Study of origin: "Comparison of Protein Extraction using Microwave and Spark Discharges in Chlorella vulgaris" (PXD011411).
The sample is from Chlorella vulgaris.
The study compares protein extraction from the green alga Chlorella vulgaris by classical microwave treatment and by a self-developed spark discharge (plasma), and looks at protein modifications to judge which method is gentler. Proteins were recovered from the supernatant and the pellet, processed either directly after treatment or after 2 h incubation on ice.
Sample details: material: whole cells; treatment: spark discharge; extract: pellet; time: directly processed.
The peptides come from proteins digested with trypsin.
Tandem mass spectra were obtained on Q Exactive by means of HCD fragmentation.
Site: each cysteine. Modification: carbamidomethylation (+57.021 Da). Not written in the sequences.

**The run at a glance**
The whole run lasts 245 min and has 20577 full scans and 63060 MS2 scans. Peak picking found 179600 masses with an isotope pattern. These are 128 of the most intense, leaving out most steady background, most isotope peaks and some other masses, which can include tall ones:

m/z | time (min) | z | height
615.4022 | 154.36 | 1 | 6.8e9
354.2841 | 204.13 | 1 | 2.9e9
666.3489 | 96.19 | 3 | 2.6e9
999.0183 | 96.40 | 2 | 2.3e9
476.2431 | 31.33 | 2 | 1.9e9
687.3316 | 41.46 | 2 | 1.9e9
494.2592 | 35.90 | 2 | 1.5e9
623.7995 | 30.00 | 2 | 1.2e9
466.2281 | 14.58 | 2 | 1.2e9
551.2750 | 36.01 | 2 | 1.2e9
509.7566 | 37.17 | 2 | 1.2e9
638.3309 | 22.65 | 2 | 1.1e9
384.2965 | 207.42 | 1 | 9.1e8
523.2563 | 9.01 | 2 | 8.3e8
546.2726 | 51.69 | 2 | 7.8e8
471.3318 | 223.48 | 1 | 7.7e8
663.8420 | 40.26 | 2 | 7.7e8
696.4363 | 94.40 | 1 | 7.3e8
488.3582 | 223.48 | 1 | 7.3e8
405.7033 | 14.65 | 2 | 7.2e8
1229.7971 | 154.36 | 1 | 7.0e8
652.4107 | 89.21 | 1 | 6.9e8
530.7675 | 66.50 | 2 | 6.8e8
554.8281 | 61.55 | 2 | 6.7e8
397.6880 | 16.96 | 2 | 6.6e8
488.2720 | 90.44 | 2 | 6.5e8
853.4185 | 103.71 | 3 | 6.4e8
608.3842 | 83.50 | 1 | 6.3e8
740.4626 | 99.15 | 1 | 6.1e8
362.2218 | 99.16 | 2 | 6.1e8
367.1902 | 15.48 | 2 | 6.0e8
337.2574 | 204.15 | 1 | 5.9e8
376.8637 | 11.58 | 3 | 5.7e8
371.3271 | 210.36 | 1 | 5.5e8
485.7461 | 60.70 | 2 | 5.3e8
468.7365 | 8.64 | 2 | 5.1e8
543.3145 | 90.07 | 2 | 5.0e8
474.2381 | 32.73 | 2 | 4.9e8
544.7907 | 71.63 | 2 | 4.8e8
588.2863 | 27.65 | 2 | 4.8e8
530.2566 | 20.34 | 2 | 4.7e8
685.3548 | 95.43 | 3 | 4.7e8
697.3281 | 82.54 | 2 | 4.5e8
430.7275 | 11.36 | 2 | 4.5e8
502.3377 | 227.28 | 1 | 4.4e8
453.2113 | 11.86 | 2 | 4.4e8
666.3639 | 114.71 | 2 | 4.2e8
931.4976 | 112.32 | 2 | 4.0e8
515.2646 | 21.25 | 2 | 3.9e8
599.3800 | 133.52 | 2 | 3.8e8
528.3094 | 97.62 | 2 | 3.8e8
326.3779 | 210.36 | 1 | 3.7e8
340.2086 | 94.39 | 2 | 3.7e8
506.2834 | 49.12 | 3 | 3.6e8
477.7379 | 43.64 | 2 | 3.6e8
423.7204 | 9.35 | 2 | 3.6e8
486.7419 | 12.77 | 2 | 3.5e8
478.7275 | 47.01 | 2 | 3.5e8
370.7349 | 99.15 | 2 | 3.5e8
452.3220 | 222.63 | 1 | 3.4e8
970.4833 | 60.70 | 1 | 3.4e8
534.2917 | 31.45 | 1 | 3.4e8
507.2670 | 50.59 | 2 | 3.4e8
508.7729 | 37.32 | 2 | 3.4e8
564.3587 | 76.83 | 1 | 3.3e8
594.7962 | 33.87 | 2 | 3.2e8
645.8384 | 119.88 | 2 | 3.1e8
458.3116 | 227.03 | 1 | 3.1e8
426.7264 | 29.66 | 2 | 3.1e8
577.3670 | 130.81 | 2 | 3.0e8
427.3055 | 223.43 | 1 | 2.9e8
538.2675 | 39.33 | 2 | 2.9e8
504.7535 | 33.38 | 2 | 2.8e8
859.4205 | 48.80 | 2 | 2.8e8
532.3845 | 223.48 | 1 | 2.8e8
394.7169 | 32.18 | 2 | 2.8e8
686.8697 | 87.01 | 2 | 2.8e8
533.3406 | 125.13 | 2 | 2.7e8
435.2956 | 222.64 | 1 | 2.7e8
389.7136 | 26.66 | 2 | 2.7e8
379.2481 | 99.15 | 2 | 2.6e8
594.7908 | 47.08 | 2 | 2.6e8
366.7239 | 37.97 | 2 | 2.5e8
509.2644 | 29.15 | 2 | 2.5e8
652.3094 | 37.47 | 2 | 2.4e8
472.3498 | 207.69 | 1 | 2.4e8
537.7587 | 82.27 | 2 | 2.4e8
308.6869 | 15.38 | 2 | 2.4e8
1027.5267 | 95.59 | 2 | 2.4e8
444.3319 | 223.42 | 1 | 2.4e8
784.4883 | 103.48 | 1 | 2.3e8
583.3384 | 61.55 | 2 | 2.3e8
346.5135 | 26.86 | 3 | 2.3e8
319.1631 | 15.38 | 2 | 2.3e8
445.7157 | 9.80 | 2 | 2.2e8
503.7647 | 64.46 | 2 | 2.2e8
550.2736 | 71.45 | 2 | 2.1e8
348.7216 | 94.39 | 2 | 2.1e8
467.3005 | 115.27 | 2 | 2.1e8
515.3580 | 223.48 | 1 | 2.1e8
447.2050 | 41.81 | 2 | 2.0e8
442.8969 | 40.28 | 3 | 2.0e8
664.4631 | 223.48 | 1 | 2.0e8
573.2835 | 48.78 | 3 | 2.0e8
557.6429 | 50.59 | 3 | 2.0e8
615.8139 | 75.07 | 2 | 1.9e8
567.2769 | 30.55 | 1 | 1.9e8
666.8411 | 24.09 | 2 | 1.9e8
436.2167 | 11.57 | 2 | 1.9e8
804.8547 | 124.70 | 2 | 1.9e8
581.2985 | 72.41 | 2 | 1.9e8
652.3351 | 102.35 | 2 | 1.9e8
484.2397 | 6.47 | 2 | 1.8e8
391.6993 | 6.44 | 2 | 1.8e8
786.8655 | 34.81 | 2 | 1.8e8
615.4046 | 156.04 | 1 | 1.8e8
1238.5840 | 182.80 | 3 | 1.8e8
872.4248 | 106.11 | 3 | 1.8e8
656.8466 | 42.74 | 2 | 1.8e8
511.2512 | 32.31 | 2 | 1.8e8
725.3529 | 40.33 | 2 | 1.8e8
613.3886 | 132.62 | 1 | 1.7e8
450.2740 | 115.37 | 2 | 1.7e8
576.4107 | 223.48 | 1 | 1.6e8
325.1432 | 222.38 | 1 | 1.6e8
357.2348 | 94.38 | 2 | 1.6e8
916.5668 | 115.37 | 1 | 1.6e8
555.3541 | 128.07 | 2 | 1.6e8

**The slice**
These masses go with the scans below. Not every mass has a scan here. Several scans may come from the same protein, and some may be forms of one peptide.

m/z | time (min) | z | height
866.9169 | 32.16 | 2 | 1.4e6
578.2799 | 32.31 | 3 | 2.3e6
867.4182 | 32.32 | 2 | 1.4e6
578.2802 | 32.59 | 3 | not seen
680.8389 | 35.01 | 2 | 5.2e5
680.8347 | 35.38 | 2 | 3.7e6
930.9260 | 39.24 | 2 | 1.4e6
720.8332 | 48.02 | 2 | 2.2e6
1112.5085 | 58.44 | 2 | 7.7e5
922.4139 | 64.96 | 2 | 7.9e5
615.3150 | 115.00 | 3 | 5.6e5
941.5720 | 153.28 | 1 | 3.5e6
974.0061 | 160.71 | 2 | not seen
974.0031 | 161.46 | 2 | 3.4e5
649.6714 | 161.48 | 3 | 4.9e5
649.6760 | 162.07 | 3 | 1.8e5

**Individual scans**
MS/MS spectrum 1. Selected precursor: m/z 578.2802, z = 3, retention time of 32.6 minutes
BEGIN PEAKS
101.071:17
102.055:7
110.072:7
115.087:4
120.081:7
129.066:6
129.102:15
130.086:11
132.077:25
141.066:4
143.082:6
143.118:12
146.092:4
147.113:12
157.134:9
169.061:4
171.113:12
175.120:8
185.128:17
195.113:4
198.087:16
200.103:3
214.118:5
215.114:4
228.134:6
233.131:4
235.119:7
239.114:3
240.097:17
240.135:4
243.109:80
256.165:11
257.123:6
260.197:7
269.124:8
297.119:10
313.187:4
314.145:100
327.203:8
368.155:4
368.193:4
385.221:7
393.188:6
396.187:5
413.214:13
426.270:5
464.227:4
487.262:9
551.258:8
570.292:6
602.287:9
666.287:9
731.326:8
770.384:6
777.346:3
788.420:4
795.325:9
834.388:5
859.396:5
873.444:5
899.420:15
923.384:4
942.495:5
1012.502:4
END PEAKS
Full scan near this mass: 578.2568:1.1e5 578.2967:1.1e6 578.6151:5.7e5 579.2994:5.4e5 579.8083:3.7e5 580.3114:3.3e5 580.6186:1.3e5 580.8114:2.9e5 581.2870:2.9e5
First choice: LAAAVQQQQEDSAAM[Oxidation]R (prob. 0.90)
What each peak is: 101.071 is imm. Q; 102.055 is imm. E; 157.134 is a2; 175.120 is y1; 185.128 is b2; 256.165 is b3; 327.203 is b4; 393.188 is y3; 426.270 is b5; 464.227 is y4; 487.262 is y5-CH4SO; 551.258 is y5; 602.287 is y6-CH4SO; 666.287 is y6; 731.326 is y7-CH4SO; 795.325 is y7; 923.384 is y8

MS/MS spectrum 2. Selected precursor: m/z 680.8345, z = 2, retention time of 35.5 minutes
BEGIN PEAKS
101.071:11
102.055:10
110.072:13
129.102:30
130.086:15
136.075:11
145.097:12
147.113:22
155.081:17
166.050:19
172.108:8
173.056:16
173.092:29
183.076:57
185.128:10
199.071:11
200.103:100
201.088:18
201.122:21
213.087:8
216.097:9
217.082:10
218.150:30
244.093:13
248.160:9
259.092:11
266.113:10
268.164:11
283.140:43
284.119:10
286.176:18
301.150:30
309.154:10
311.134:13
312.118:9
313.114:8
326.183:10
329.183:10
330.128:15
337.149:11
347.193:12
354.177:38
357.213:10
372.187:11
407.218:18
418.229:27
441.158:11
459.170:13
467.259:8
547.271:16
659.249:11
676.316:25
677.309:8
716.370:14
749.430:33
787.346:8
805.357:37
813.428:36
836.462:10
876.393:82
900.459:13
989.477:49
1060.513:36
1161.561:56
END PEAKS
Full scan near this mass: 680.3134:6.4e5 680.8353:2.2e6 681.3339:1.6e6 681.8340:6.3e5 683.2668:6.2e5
First choice: AQTALAEEEAEAK (prob. 0.99)
What each peak is: 101.071 is imm. Q; 102.055 is imm. E; 129.102 is y1-H2O; 130.086 is y1-NH3; 145.097 is internal TA-CO; 147.113 is y1; 155.081 is internal TA-H2O; 172.108 is a2; 173.092 is internal TA; 183.076 is b2-NH3; 185.128 is internal AL; 200.103 is b2; 201.088 is internal AE; 201.122 is y2-NH3; 218.150 is y2; 259.092 is internal EE; 268.164 is internal TAL-H2O; 283.140 is b3-H2O; 286.176 is internal TAL; 301.150 is b3; 312.118 is internal AEE-H2O; 329.183 is y3-H2O; 330.128 is internal AEE; 347.193 is y3; 354.177 is b4-H2O; 357.213 is internal TALA; 372.187 is b4; 418.229 is y4; 459.170 is internal AEEE; 467.259 is b5-H2O; 547.271 is y5; 676.316 is y6; 787.346 is y7-H2O; 805.357 is y7; 876.393 is y8; 989.477 is y9; 1060.513 is y10; 1161.561 is y11

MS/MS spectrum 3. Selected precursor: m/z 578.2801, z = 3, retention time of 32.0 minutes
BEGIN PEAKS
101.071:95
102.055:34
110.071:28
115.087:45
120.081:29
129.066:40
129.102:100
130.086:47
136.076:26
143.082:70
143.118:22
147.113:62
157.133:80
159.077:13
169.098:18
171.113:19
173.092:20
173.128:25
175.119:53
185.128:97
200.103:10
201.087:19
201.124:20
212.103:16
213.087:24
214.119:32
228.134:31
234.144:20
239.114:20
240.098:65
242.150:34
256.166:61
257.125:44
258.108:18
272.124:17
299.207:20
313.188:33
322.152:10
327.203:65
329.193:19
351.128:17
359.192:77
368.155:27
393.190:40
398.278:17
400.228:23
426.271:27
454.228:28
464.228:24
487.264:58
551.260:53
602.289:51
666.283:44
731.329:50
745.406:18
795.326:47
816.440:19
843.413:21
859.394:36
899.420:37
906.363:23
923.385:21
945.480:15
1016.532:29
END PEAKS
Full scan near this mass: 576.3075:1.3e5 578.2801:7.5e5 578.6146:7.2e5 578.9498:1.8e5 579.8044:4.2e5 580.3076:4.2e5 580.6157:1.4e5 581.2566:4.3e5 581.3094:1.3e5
Same precursor as scan 1. Shared peaks include scan 1's b5, y1, y3, y4, y5, y6, y7 and y8.
First choice: LAAAVQQQQEDSAAM[Oxidation]R (prob. 0.99)
What each peak is: 101.071 is imm. Q; 102.055 is imm. E; 157.133 is a2; 175.119 is y1; 185.128 is b2; 214.119 is internal AAA; 242.150 is internal AAV; 256.166 is b3; 299.207 is a4; 313.188 is internal AAAV; 322.152 is y2; 327.203 is b4; 329.193 is y3-CH4SO; 393.190 is y3; 398.278 is a5; 400.228 is y4-CH4SO; 426.271 is b5; 464.228 is y4; 487.264 is y5-CH4SO; 551.260 is y5; 602.289 is y6-CH4SO; 666.283 is y6; 731.329 is y7-CH4SO; 795.326 is y7; 859.394 is y8-CH4SO; 906.363 is y8-NH3; 923.385 is y8

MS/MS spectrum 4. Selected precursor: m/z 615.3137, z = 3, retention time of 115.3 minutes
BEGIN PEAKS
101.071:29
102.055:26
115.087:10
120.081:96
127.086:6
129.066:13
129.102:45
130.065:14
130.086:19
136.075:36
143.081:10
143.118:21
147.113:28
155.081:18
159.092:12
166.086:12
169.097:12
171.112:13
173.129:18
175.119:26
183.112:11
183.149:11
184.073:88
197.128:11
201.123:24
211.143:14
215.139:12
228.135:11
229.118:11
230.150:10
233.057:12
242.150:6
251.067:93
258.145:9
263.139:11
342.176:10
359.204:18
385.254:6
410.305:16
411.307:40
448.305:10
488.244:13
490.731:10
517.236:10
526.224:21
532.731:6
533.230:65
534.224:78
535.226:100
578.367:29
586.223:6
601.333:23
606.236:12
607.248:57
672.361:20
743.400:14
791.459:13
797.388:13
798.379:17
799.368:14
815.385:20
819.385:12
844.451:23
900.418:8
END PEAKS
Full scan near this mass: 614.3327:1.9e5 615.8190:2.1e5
First choice: WNQLTQEVTAALEPSR via the M+1 peak (prob. 0.55) or WN[Deamidated]QLTQEVTAALEPSR (prob. 0.30) or other (prob. 0.15)
What each peak is (best match): 101.071 is imm. Q; 102.055 is imm. E; 159.092 is imm. W; 175.119 is y1; 342.176 is y3-NH3; 359.204 is y3; 488.244 is y4; 601.333 is y5; 672.361 is y6; 743.400 is y7; 844.451 is y8; 900.418 is b7

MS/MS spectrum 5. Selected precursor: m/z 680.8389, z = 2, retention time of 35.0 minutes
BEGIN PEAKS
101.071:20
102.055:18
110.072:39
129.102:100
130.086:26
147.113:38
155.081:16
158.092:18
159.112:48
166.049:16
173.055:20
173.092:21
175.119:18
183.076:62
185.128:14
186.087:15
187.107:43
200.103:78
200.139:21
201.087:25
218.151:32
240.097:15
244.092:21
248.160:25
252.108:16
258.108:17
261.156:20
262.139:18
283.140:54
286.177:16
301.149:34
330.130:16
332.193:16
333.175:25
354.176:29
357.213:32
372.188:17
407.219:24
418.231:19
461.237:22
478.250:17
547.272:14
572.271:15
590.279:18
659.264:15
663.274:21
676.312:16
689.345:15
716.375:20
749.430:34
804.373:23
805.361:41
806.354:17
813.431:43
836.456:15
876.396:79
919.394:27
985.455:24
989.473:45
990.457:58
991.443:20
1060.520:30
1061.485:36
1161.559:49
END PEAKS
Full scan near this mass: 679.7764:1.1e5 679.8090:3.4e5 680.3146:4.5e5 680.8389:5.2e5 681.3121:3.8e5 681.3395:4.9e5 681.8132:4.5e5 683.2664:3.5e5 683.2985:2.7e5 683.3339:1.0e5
The same precursor as scan 2. Shared peaks include scan 2's y4, y5, y6, y7, y8, y9, y10 and y11.
First choice: AQTALAEEEAEAK (prob. 0.90)
What each peak is: 101.071 is imm. Q; 102.055 is imm. E; 129.102 is y1-H2O; 130.086 is y1-NH3; 147.113 is y1; 183.076 is b2-NH3; 200.103 is b2; 200.139 is y2-H2O; 218.151 is y2; 283.140 is b3-H2O; 286.177 is internal TAL; 301.149 is b3; 330.130 is internal AEE; 354.176 is b4-H2O; 357.213 is internal TALA; 372.188 is b4; 418.231 is y4; 547.272 is y5; 572.271 is y11-H2O^2; 676.312 is y6; 805.361 is y7; 876.396 is y8; 989.473 is y9; 1060.520 is y10; 1161.559 is y11

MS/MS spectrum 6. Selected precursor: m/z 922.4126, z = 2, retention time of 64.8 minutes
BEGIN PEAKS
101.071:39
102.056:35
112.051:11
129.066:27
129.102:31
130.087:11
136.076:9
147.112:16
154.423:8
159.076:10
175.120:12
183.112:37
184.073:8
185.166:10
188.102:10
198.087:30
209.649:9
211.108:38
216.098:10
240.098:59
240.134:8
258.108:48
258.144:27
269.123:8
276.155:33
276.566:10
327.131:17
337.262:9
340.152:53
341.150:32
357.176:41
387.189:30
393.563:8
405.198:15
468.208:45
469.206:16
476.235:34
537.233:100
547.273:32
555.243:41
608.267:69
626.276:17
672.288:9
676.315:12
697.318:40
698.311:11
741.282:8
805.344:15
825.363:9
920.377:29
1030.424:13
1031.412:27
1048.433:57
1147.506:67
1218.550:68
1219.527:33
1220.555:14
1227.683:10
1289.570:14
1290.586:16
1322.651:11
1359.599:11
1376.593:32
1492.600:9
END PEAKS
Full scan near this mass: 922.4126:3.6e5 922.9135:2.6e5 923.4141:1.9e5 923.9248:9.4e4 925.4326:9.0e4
First choice: [Gln->pyro-Glu]-QVEQSAAVQDEEAAEEK (prob. 0.99)
What each peak is: 101.071 is imm. Q; 102.056 is imm. E; 129.102 is y1-H2O; 130.087 is y1-NH3; 147.112 is y1; 159.076 is internal SA; 183.112 is a2; 188.102 is internal QS-CO; 198.087 is internal QS-H2O; 211.108 is b2; 216.098 is internal QS; 240.098 is internal EQ-H2O; 258.108 is internal EQ; 258.144 is y2-H2O; 276.155 is y2; 340.152 is b3; 357.176 is internal VEQ; 387.189 is y3-H2O; 405.198 is y3; 468.208 is b4; 476.235 is y4; 537.233 is b5-H2O; 547.273 is y5; 555.243 is b5; 608.267 is b6-H2O; 626.276 is b6; 676.315 is y6; 697.318 is b7; 805.344 is y7; 920.377 is y8; 1030.424 is y9-H2O; 1031.412 is y9-NH3; 1048.433 is y9; 1147.506 is y10; 1218.550 is y11; 1289.570 is y12; 1359.599 is y13-NH3; 1376.593 is y13

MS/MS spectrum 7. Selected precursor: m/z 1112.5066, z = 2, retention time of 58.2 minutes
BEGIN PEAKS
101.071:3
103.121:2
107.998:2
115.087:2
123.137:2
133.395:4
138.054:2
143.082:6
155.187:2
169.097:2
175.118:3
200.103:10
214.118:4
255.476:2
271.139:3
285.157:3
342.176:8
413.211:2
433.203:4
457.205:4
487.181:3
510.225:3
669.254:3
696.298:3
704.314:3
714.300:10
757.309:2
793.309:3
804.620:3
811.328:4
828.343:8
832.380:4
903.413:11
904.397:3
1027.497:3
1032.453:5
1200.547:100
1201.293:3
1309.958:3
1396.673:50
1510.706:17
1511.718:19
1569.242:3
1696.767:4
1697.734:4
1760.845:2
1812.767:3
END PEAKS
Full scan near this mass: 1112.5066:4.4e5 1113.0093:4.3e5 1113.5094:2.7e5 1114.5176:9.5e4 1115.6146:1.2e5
First choice: AAAQADGENPVPAEAQAAEEER (prob. 0.99)
What each peak is: 101.071 is imm. Q; 115.087 is a2; 143.082 is b2; 169.097 is internal PA; 175.118 is y1; 200.103 is internal AQ; 214.118 is b3; 271.139 is internal AAQ; 342.176 is b4; 413.211 is b5; 433.203 is y3; 510.225 is b6-H2O; 696.298 is b8-H2O; 704.314 is y6; 714.300 is b8; 811.328 is b9-NH3; 828.343 is b9; 832.380 is y7; 903.413 is y8; 1032.453 is y9; 1200.547 is y11; 1396.673 is y13; 1510.706 is y14; 1511.718 is y14 13C; 1696.767 is y16

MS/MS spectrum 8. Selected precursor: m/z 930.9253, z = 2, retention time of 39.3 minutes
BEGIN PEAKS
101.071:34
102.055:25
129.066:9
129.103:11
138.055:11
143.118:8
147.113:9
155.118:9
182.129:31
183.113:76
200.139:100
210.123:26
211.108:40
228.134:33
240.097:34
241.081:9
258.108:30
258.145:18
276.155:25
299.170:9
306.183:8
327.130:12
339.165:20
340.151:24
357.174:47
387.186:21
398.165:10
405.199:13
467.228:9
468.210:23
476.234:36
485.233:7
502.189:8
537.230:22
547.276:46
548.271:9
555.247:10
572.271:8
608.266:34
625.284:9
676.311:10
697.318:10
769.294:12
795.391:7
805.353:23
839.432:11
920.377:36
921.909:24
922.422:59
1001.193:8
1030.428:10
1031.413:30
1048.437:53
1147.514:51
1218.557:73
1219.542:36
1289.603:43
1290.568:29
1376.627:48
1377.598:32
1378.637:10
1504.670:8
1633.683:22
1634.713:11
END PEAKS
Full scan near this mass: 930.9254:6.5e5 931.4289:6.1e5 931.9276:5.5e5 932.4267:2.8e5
Against scan 6, the neutral mass is about 17.03 Da heavier. The peaks in common include that scan's y4, y5, y6, y7, y8, y9, y10 and y11. Moved by the same mass: scan 6's b2 to 228.134, b3 to 357.174, b4 to 485.233, b5 to 572.271.
First choice: QVEQSAAVQDEEAAEEK (prob. 0.99)
What each peak is: 101.071 is a1; 102.055 is imm. E; 129.103 is y1-H2O; 147.113 is y1; 200.139 is a2; 210.123 is b2-H2O; 211.108 is b2-NH3; 228.134 is b2; 240.097 is internal EQ-H2O; 258.108 is internal EQ; 258.145 is y2-H2O; 276.155 is y2; 299.170 is internal AVQ; 339.165 is b3-H2O; 340.151 is b3-NH3; 357.174 is b3; 387.186 is y3-H2O; 405.199 is y3; 467.228 is b4-H2O; 468.210 is b4-NH3; 476.234 is y4; 485.233 is b4; 547.276 is y5; 555.247 is b5-NH3; 572.271 is b5; 625.284 is b6-H2O; 676.311 is y6; 697.318 is b7-NH3; 795.391 is b8-H2O; 805.353 is y7; 920.377 is y8; 921.909 is precursor-H2O^2; 922.422 is precursor-NH3^2; 1030.428 is y9-H2O; 1031.413 is y9-NH3; 1048.437 is y9; 1147.514 is y10; 1218.557 is y11; 1289.603 is y12; 1376.627 is y13; 1504.670 is y14

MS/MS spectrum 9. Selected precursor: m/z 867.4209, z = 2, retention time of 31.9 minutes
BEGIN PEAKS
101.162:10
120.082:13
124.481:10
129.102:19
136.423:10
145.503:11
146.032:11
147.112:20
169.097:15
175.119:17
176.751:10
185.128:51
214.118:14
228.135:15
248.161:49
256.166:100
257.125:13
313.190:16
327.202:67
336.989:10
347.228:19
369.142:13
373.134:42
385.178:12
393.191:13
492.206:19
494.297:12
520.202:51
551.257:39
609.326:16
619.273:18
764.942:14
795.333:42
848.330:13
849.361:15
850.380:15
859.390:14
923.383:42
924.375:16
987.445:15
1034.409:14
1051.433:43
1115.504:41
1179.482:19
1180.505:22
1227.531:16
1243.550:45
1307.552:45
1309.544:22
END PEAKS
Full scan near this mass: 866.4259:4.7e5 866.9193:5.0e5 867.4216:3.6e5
First choice: LAAAVQQQQEDSAAM[Oxidation]R via the M+1 peak (prob. 0.99)
What each peak is: 175.119 is y1; 185.128 is b2; 214.118 is internal AAA; 256.166 is b3; 327.202 is b4; 373.134 is internal QED; 393.191 is y3; 551.257 is y5; 795.333 is y7; 859.390 is y8-CH4SO; 923.383 is y8; 987.445 is y9-CH4SO; 1034.409 is y9-NH3; 1051.433 is y9; 1115.504 is y10-CH4SO; 1307.552 is y11

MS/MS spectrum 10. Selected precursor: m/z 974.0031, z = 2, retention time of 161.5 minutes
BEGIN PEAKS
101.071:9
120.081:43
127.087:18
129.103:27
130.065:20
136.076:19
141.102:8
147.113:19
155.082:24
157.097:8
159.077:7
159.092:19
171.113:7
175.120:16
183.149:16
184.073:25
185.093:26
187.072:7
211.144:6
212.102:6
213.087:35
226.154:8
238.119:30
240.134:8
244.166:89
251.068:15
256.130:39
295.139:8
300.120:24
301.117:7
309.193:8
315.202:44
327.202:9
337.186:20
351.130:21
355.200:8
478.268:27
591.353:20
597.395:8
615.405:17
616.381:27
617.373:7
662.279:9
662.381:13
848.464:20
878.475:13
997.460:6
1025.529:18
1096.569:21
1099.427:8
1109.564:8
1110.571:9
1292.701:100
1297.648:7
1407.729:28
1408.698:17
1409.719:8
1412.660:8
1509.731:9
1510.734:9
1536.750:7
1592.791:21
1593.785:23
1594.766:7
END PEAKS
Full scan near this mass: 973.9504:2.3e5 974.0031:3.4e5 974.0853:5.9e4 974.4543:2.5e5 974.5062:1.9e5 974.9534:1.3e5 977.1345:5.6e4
First choice: GPTVGQDPVAFFDQLLSR (prob. 0.99)
What each peak is: 101.071 is imm. Q; 120.081 is imm. F; 127.087 is a2; 155.082 is b2; 175.120 is y1; 238.119 is b3-H2O; 256.130 is b3; 301.117 is internal GQD; 327.202 is a4; 337.186 is b4-H2O; 355.200 is b4; 616.381 is y5; 878.475 is y7; 1096.569 is y9; 1292.701 is y11; 1407.729 is y12

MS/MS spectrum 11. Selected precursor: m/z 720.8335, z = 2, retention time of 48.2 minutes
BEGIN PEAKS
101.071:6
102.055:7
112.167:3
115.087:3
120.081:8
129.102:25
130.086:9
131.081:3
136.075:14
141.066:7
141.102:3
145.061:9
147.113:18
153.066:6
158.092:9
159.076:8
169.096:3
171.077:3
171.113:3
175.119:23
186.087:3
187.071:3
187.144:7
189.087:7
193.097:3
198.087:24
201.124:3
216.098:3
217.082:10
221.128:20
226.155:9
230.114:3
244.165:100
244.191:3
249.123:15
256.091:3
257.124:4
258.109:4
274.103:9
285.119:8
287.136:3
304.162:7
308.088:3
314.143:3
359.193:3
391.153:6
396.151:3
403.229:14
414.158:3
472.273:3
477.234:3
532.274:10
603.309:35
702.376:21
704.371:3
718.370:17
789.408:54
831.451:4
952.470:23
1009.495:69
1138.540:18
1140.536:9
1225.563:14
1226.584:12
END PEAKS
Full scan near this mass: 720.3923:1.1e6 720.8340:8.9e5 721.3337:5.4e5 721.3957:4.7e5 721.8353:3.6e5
First choice: GSASEGYSVAEVER (prob. 0.99)
What each peak is: 102.055 is imm. E; 131.081 is internal SA-CO; 136.075 is imm. Y; 141.066 is internal SA-H2O; 145.061 is b2; 158.092 is y1-NH3; 159.076 is internal SA; 171.113 is internal VA; 175.119 is y1; 187.071 is internal EG; 189.087 is internal SE-CO; 198.087 is b3-H2O; 216.098 is b3; 217.082 is internal SE; 256.091 is internal SEG-H2O; 274.103 is internal SEG; 285.119 is b4-H2O; 287.136 is y2-NH3; 304.162 is y2; 403.229 is y3; 414.158 is b5-H2O; 532.274 is y4; 603.309 is y5; 702.376 is y6; 789.408 is y7; 952.470 is y8; 1009.495 is y9; 1138.540 is y10; 1225.563 is y11

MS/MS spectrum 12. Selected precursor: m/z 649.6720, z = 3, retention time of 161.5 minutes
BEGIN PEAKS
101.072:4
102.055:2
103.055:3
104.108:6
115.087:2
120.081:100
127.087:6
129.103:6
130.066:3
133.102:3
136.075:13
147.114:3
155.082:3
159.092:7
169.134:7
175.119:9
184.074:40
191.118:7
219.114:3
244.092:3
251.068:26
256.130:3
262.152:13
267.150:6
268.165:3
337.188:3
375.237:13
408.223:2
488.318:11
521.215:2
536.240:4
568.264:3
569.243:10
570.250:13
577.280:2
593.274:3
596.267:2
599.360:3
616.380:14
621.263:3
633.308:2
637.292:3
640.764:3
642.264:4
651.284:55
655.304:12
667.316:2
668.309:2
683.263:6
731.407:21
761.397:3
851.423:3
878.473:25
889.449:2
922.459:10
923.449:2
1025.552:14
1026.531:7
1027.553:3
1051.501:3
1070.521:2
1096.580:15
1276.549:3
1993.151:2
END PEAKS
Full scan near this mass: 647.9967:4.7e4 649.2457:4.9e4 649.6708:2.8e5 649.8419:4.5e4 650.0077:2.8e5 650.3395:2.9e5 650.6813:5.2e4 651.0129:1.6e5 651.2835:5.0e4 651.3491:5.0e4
The same neutral mass as scan 10, in a different charge state and at about the same time. Shared peaks include scan 10's b2, b3, y1, y5, y7 and y9.
First choice: GPTVGQDPVAFFDQLLSR (prob. 0.99)
What each peak is: 101.072 is imm. Q; 120.081 is imm. F; 127.087 is a2; 155.082 is b2; 175.119 is y1; 191.118 is internal AF-CO; 219.114 is internal AF; 244.092 is internal QD; 256.130 is b3; 262.152 is y2; 268.165 is internal PVA; 337.188 is b4-H2O; 375.237 is y3; 488.318 is y4; 599.360 is y5-NH3; 616.380 is y5; 637.292 is b7-H2O; 655.304 is b7; 731.407 is y6; 851.423 is b9; 878.473 is y7; 922.459 is b10; 1025.552 is y8; 1096.580 is y9

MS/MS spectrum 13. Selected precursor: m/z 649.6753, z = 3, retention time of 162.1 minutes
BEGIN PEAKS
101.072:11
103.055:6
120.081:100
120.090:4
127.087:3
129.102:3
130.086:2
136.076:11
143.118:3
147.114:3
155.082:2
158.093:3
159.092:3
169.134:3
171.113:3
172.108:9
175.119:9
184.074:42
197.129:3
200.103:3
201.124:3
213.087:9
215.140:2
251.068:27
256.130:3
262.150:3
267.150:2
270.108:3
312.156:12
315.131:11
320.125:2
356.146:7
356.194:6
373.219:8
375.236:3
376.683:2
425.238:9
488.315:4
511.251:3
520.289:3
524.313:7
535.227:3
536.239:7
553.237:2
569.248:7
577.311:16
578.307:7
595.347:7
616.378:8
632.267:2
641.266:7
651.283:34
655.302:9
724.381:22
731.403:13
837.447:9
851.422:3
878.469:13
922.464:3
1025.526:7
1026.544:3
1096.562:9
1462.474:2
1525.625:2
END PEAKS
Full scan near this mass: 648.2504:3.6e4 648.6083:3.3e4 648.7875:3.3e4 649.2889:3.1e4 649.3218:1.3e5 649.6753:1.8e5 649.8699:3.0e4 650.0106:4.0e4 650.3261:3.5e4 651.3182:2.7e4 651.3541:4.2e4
Same precursor as scan 12. The peaks in common include scan 12's y1, y2, y3, y4, y5, y6, y7 and y9.
First choice: GPTVGQDPVAFFDQLLSR (prob. 0.90)
What each peak is: 101.072 is imm. Q; 120.081 is imm. F; 127.087 is a2; 155.082 is b2; 158.093 is y1-NH3; 175.119 is y1; 256.130 is b3; 262.150 is y2; 312.156 is internal DPV; 375.236 is y3; 488.315 is y4; 616.378 is y5; 655.302 is b7; 731.403 is y6; 837.447 is y15-H2O^2; 851.422 is b9; 878.469 is y7; 922.464 is b10; 1025.526 is y8; 1096.562 is y9

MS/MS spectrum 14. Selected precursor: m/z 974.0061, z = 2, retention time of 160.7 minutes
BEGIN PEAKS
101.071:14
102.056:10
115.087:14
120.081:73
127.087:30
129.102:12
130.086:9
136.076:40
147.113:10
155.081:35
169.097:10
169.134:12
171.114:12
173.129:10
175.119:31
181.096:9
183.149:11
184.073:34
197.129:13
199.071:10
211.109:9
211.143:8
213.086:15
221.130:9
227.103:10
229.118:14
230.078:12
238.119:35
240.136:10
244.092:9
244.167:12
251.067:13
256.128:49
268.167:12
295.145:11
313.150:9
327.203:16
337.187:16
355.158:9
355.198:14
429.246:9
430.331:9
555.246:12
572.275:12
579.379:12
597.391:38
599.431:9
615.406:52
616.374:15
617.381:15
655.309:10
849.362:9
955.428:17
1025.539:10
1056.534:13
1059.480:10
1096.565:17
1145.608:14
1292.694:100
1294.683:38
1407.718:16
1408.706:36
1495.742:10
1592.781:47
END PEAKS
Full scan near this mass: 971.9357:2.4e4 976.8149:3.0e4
Same neutral mass as scan 12, in a different charge state. The peaks in common include that scan's b2, b3, b7, y1, y5, y8 and y9.
First choice: GPTVGQDPVAFFDQLLSR (prob. 0.99)
What each peak is: 101.071 is imm. Q; 120.081 is imm. F; 127.087 is a2; 155.081 is b2; 169.134 is internal PV-CO; 171.114 is internal VA; 175.119 is y1; 197.129 is internal PV; 213.086 is internal DP; 238.119 is b3-H2O; 244.092 is internal QD; 256.128 is b3; 268.167 is internal PVA; 295.145 is internal FF; 327.203 is a4; 337.187 is b4-H2O; 355.198 is b4; 616.374 is y5; 655.309 is b7; 1025.539 is y8; 1096.565 is y9; 1292.694 is y11; 1407.718 is y12; 1592.781 is y14

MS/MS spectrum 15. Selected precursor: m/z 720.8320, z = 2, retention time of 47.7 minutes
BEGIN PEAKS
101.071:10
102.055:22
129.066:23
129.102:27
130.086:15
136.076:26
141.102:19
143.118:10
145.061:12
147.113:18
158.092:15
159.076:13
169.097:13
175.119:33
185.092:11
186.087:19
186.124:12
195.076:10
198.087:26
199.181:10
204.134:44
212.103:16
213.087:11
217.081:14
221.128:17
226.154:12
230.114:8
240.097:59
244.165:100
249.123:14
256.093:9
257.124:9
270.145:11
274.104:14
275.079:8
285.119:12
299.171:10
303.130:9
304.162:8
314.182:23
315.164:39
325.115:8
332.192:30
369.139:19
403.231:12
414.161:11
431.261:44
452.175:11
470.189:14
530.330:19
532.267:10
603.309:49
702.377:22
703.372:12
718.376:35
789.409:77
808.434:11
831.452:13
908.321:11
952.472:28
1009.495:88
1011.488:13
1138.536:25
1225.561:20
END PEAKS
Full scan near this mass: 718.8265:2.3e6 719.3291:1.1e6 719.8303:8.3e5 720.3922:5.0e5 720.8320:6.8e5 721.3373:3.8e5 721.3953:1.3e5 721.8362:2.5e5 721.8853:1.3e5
Same precursor as scan 11. Shared peaks include scan 11's y4, y5, y6, y7, y8, y9, y10 and y11.
First choice: GSASEGYSVAEVER (prob. 0.99)
What each peak is: 102.055 is imm. E; 136.076 is imm. Y; 145.061 is b2; 158.092 is y1-NH3; 175.119 is y1; 198.087 is b3-H2O; 256.093 is internal SEG-H2O; 274.104 is internal SEG; 285.119 is b4-H2O; 303.130 is b4; 304.162 is y2; 403.231 is y3; 414.161 is b5-H2O; 532.267 is y4; 603.309 is y5; 702.377 is y6; 789.409 is y7; 952.472 is y8; 1009.495 is y9; 1138.536 is y10; 1225.561 is y11

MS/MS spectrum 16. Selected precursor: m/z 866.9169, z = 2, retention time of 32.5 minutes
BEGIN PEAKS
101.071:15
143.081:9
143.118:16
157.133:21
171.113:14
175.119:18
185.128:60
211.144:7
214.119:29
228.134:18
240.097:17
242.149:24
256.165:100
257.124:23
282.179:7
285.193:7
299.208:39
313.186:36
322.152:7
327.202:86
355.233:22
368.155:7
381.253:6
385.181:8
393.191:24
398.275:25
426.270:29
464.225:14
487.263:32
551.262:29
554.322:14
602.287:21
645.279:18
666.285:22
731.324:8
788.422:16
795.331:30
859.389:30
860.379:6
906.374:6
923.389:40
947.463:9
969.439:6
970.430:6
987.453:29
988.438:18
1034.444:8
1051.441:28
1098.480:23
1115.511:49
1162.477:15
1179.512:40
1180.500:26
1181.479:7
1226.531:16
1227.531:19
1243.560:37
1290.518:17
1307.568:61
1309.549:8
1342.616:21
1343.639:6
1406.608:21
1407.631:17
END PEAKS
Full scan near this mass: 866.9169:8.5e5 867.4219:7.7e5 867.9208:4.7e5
The same neutral mass as scan 1, in a different charge state and at about the same time. The peaks in common include scan 1's b5, y1, y3, y4, y5, y6, y7 and y8.
First choice: LAAAVQQQQEDSAAM[Oxidation]R (prob. 0.99)
What each peak is: 101.071 is imm. Q; 143.081 is internal AA; 143.118 is internal AV-CO; 157.133 is a2; 171.113 is internal AV; 175.119 is y1; 185.128 is b2; 214.119 is internal AAA; 228.134 is internal VQ; 242.149 is internal AAV; 256.165 is b3; 257.124 is internal QQ; 299.208 is a4; 313.186 is internal AAAV; 322.152 is y2; 327.202 is b4; 385.181 is internal QQQ; 393.191 is y3; 398.275 is a5; 426.270 is b5; 464.225 is y4; 487.263 is y5-CH4SO; 551.262 is y5; 554.322 is b6; 602.287 is y6-CH4SO; 645.279 is y11-H2O^2; 666.285 is y6; 795.331 is y7; 859.389 is y8-CH4SO; 906.374 is y8-NH3; 923.389 is y8; 987.453 is y9-CH4SO; 1051.441 is y9; 1115.511 is y10-CH4SO; 1162.477 is y10-NH3; 1179.512 is y10; 1243.560 is y11-CH4SO; 1290.518 is y11-NH3; 1307.568 is y11; 1406.608 is y12

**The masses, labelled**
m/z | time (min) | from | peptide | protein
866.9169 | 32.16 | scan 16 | LAAAVQQQQEDSAAM[Oxidation]R | Uncharacterized protein (A0A9D4YTV4)
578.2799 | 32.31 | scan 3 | LAAAVQQQQEDSAAM[Oxidation]R | Uncharacterized protein (A0A9D4YTV4)
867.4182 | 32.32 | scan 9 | LAAAVQQQQEDSAAM[Oxidation]R via the M+1 peak | Uncharacterized protein (A0A9D4YTV4)
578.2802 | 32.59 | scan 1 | LAAAVQQQQEDSAAM[Oxidation]R | Uncharacterized protein (A0A9D4YTV4)
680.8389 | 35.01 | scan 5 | AQTALAEEEAEAK | Uncharacterized protein (A0A9D4YTV4)
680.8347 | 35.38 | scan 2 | AQTALAEEEAEAK | Uncharacterized protein (A0A9D4YTV4)
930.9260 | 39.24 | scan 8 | QVEQSAAVQDEEAAEEK | Uncharacterized protein (A0A9D4YTV4)
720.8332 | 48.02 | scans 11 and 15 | GSASEGYSVAEVER | Uncharacterized protein (A0A9D4YTV4)
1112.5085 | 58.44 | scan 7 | AAAQADGENPVPAEAQAAEEER | Uncharacterized protein (A0A9D4YTV4)
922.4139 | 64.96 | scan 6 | [Gln->pyro-Glu]-QVEQSAAVQDEEAAEEK | Uncharacterized protein (A0A9D4YTV4)
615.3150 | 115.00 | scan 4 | WNQLTQEVTAALEPSR via the M+1 peak (uncertain) | Uncharacterized protein (A0A9D4YTV4)
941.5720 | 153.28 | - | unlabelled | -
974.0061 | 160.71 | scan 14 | GPTVGQDPVAFFDQLLSR | Uncharacterized protein (A0A9D4YTV4)
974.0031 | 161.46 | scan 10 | GPTVGQDPVAFFDQLLSR | Uncharacterized protein (A0A9D4YTV4)
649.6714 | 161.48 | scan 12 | GPTVGQDPVAFFDQLLSR | Uncharacterized protein (A0A9D4YTV4)
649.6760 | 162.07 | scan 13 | GPTVGQDPVAFFDQLLSR | Uncharacterized protein (A0A9D4YTV4)

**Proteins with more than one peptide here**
- Scans 1, 2, 3, 4, 5, 6, 7, 8, 9, 10, 11, 12, 13, 14, 15 and 16: 7 peptides of Uncharacterized protein (D9Q98_007998, A0A9D4YTV4). These scans cover residues 288-303, 338-355, 362-375, 405-417, 428-443, 468-489 and 497-513 of its 745 residues.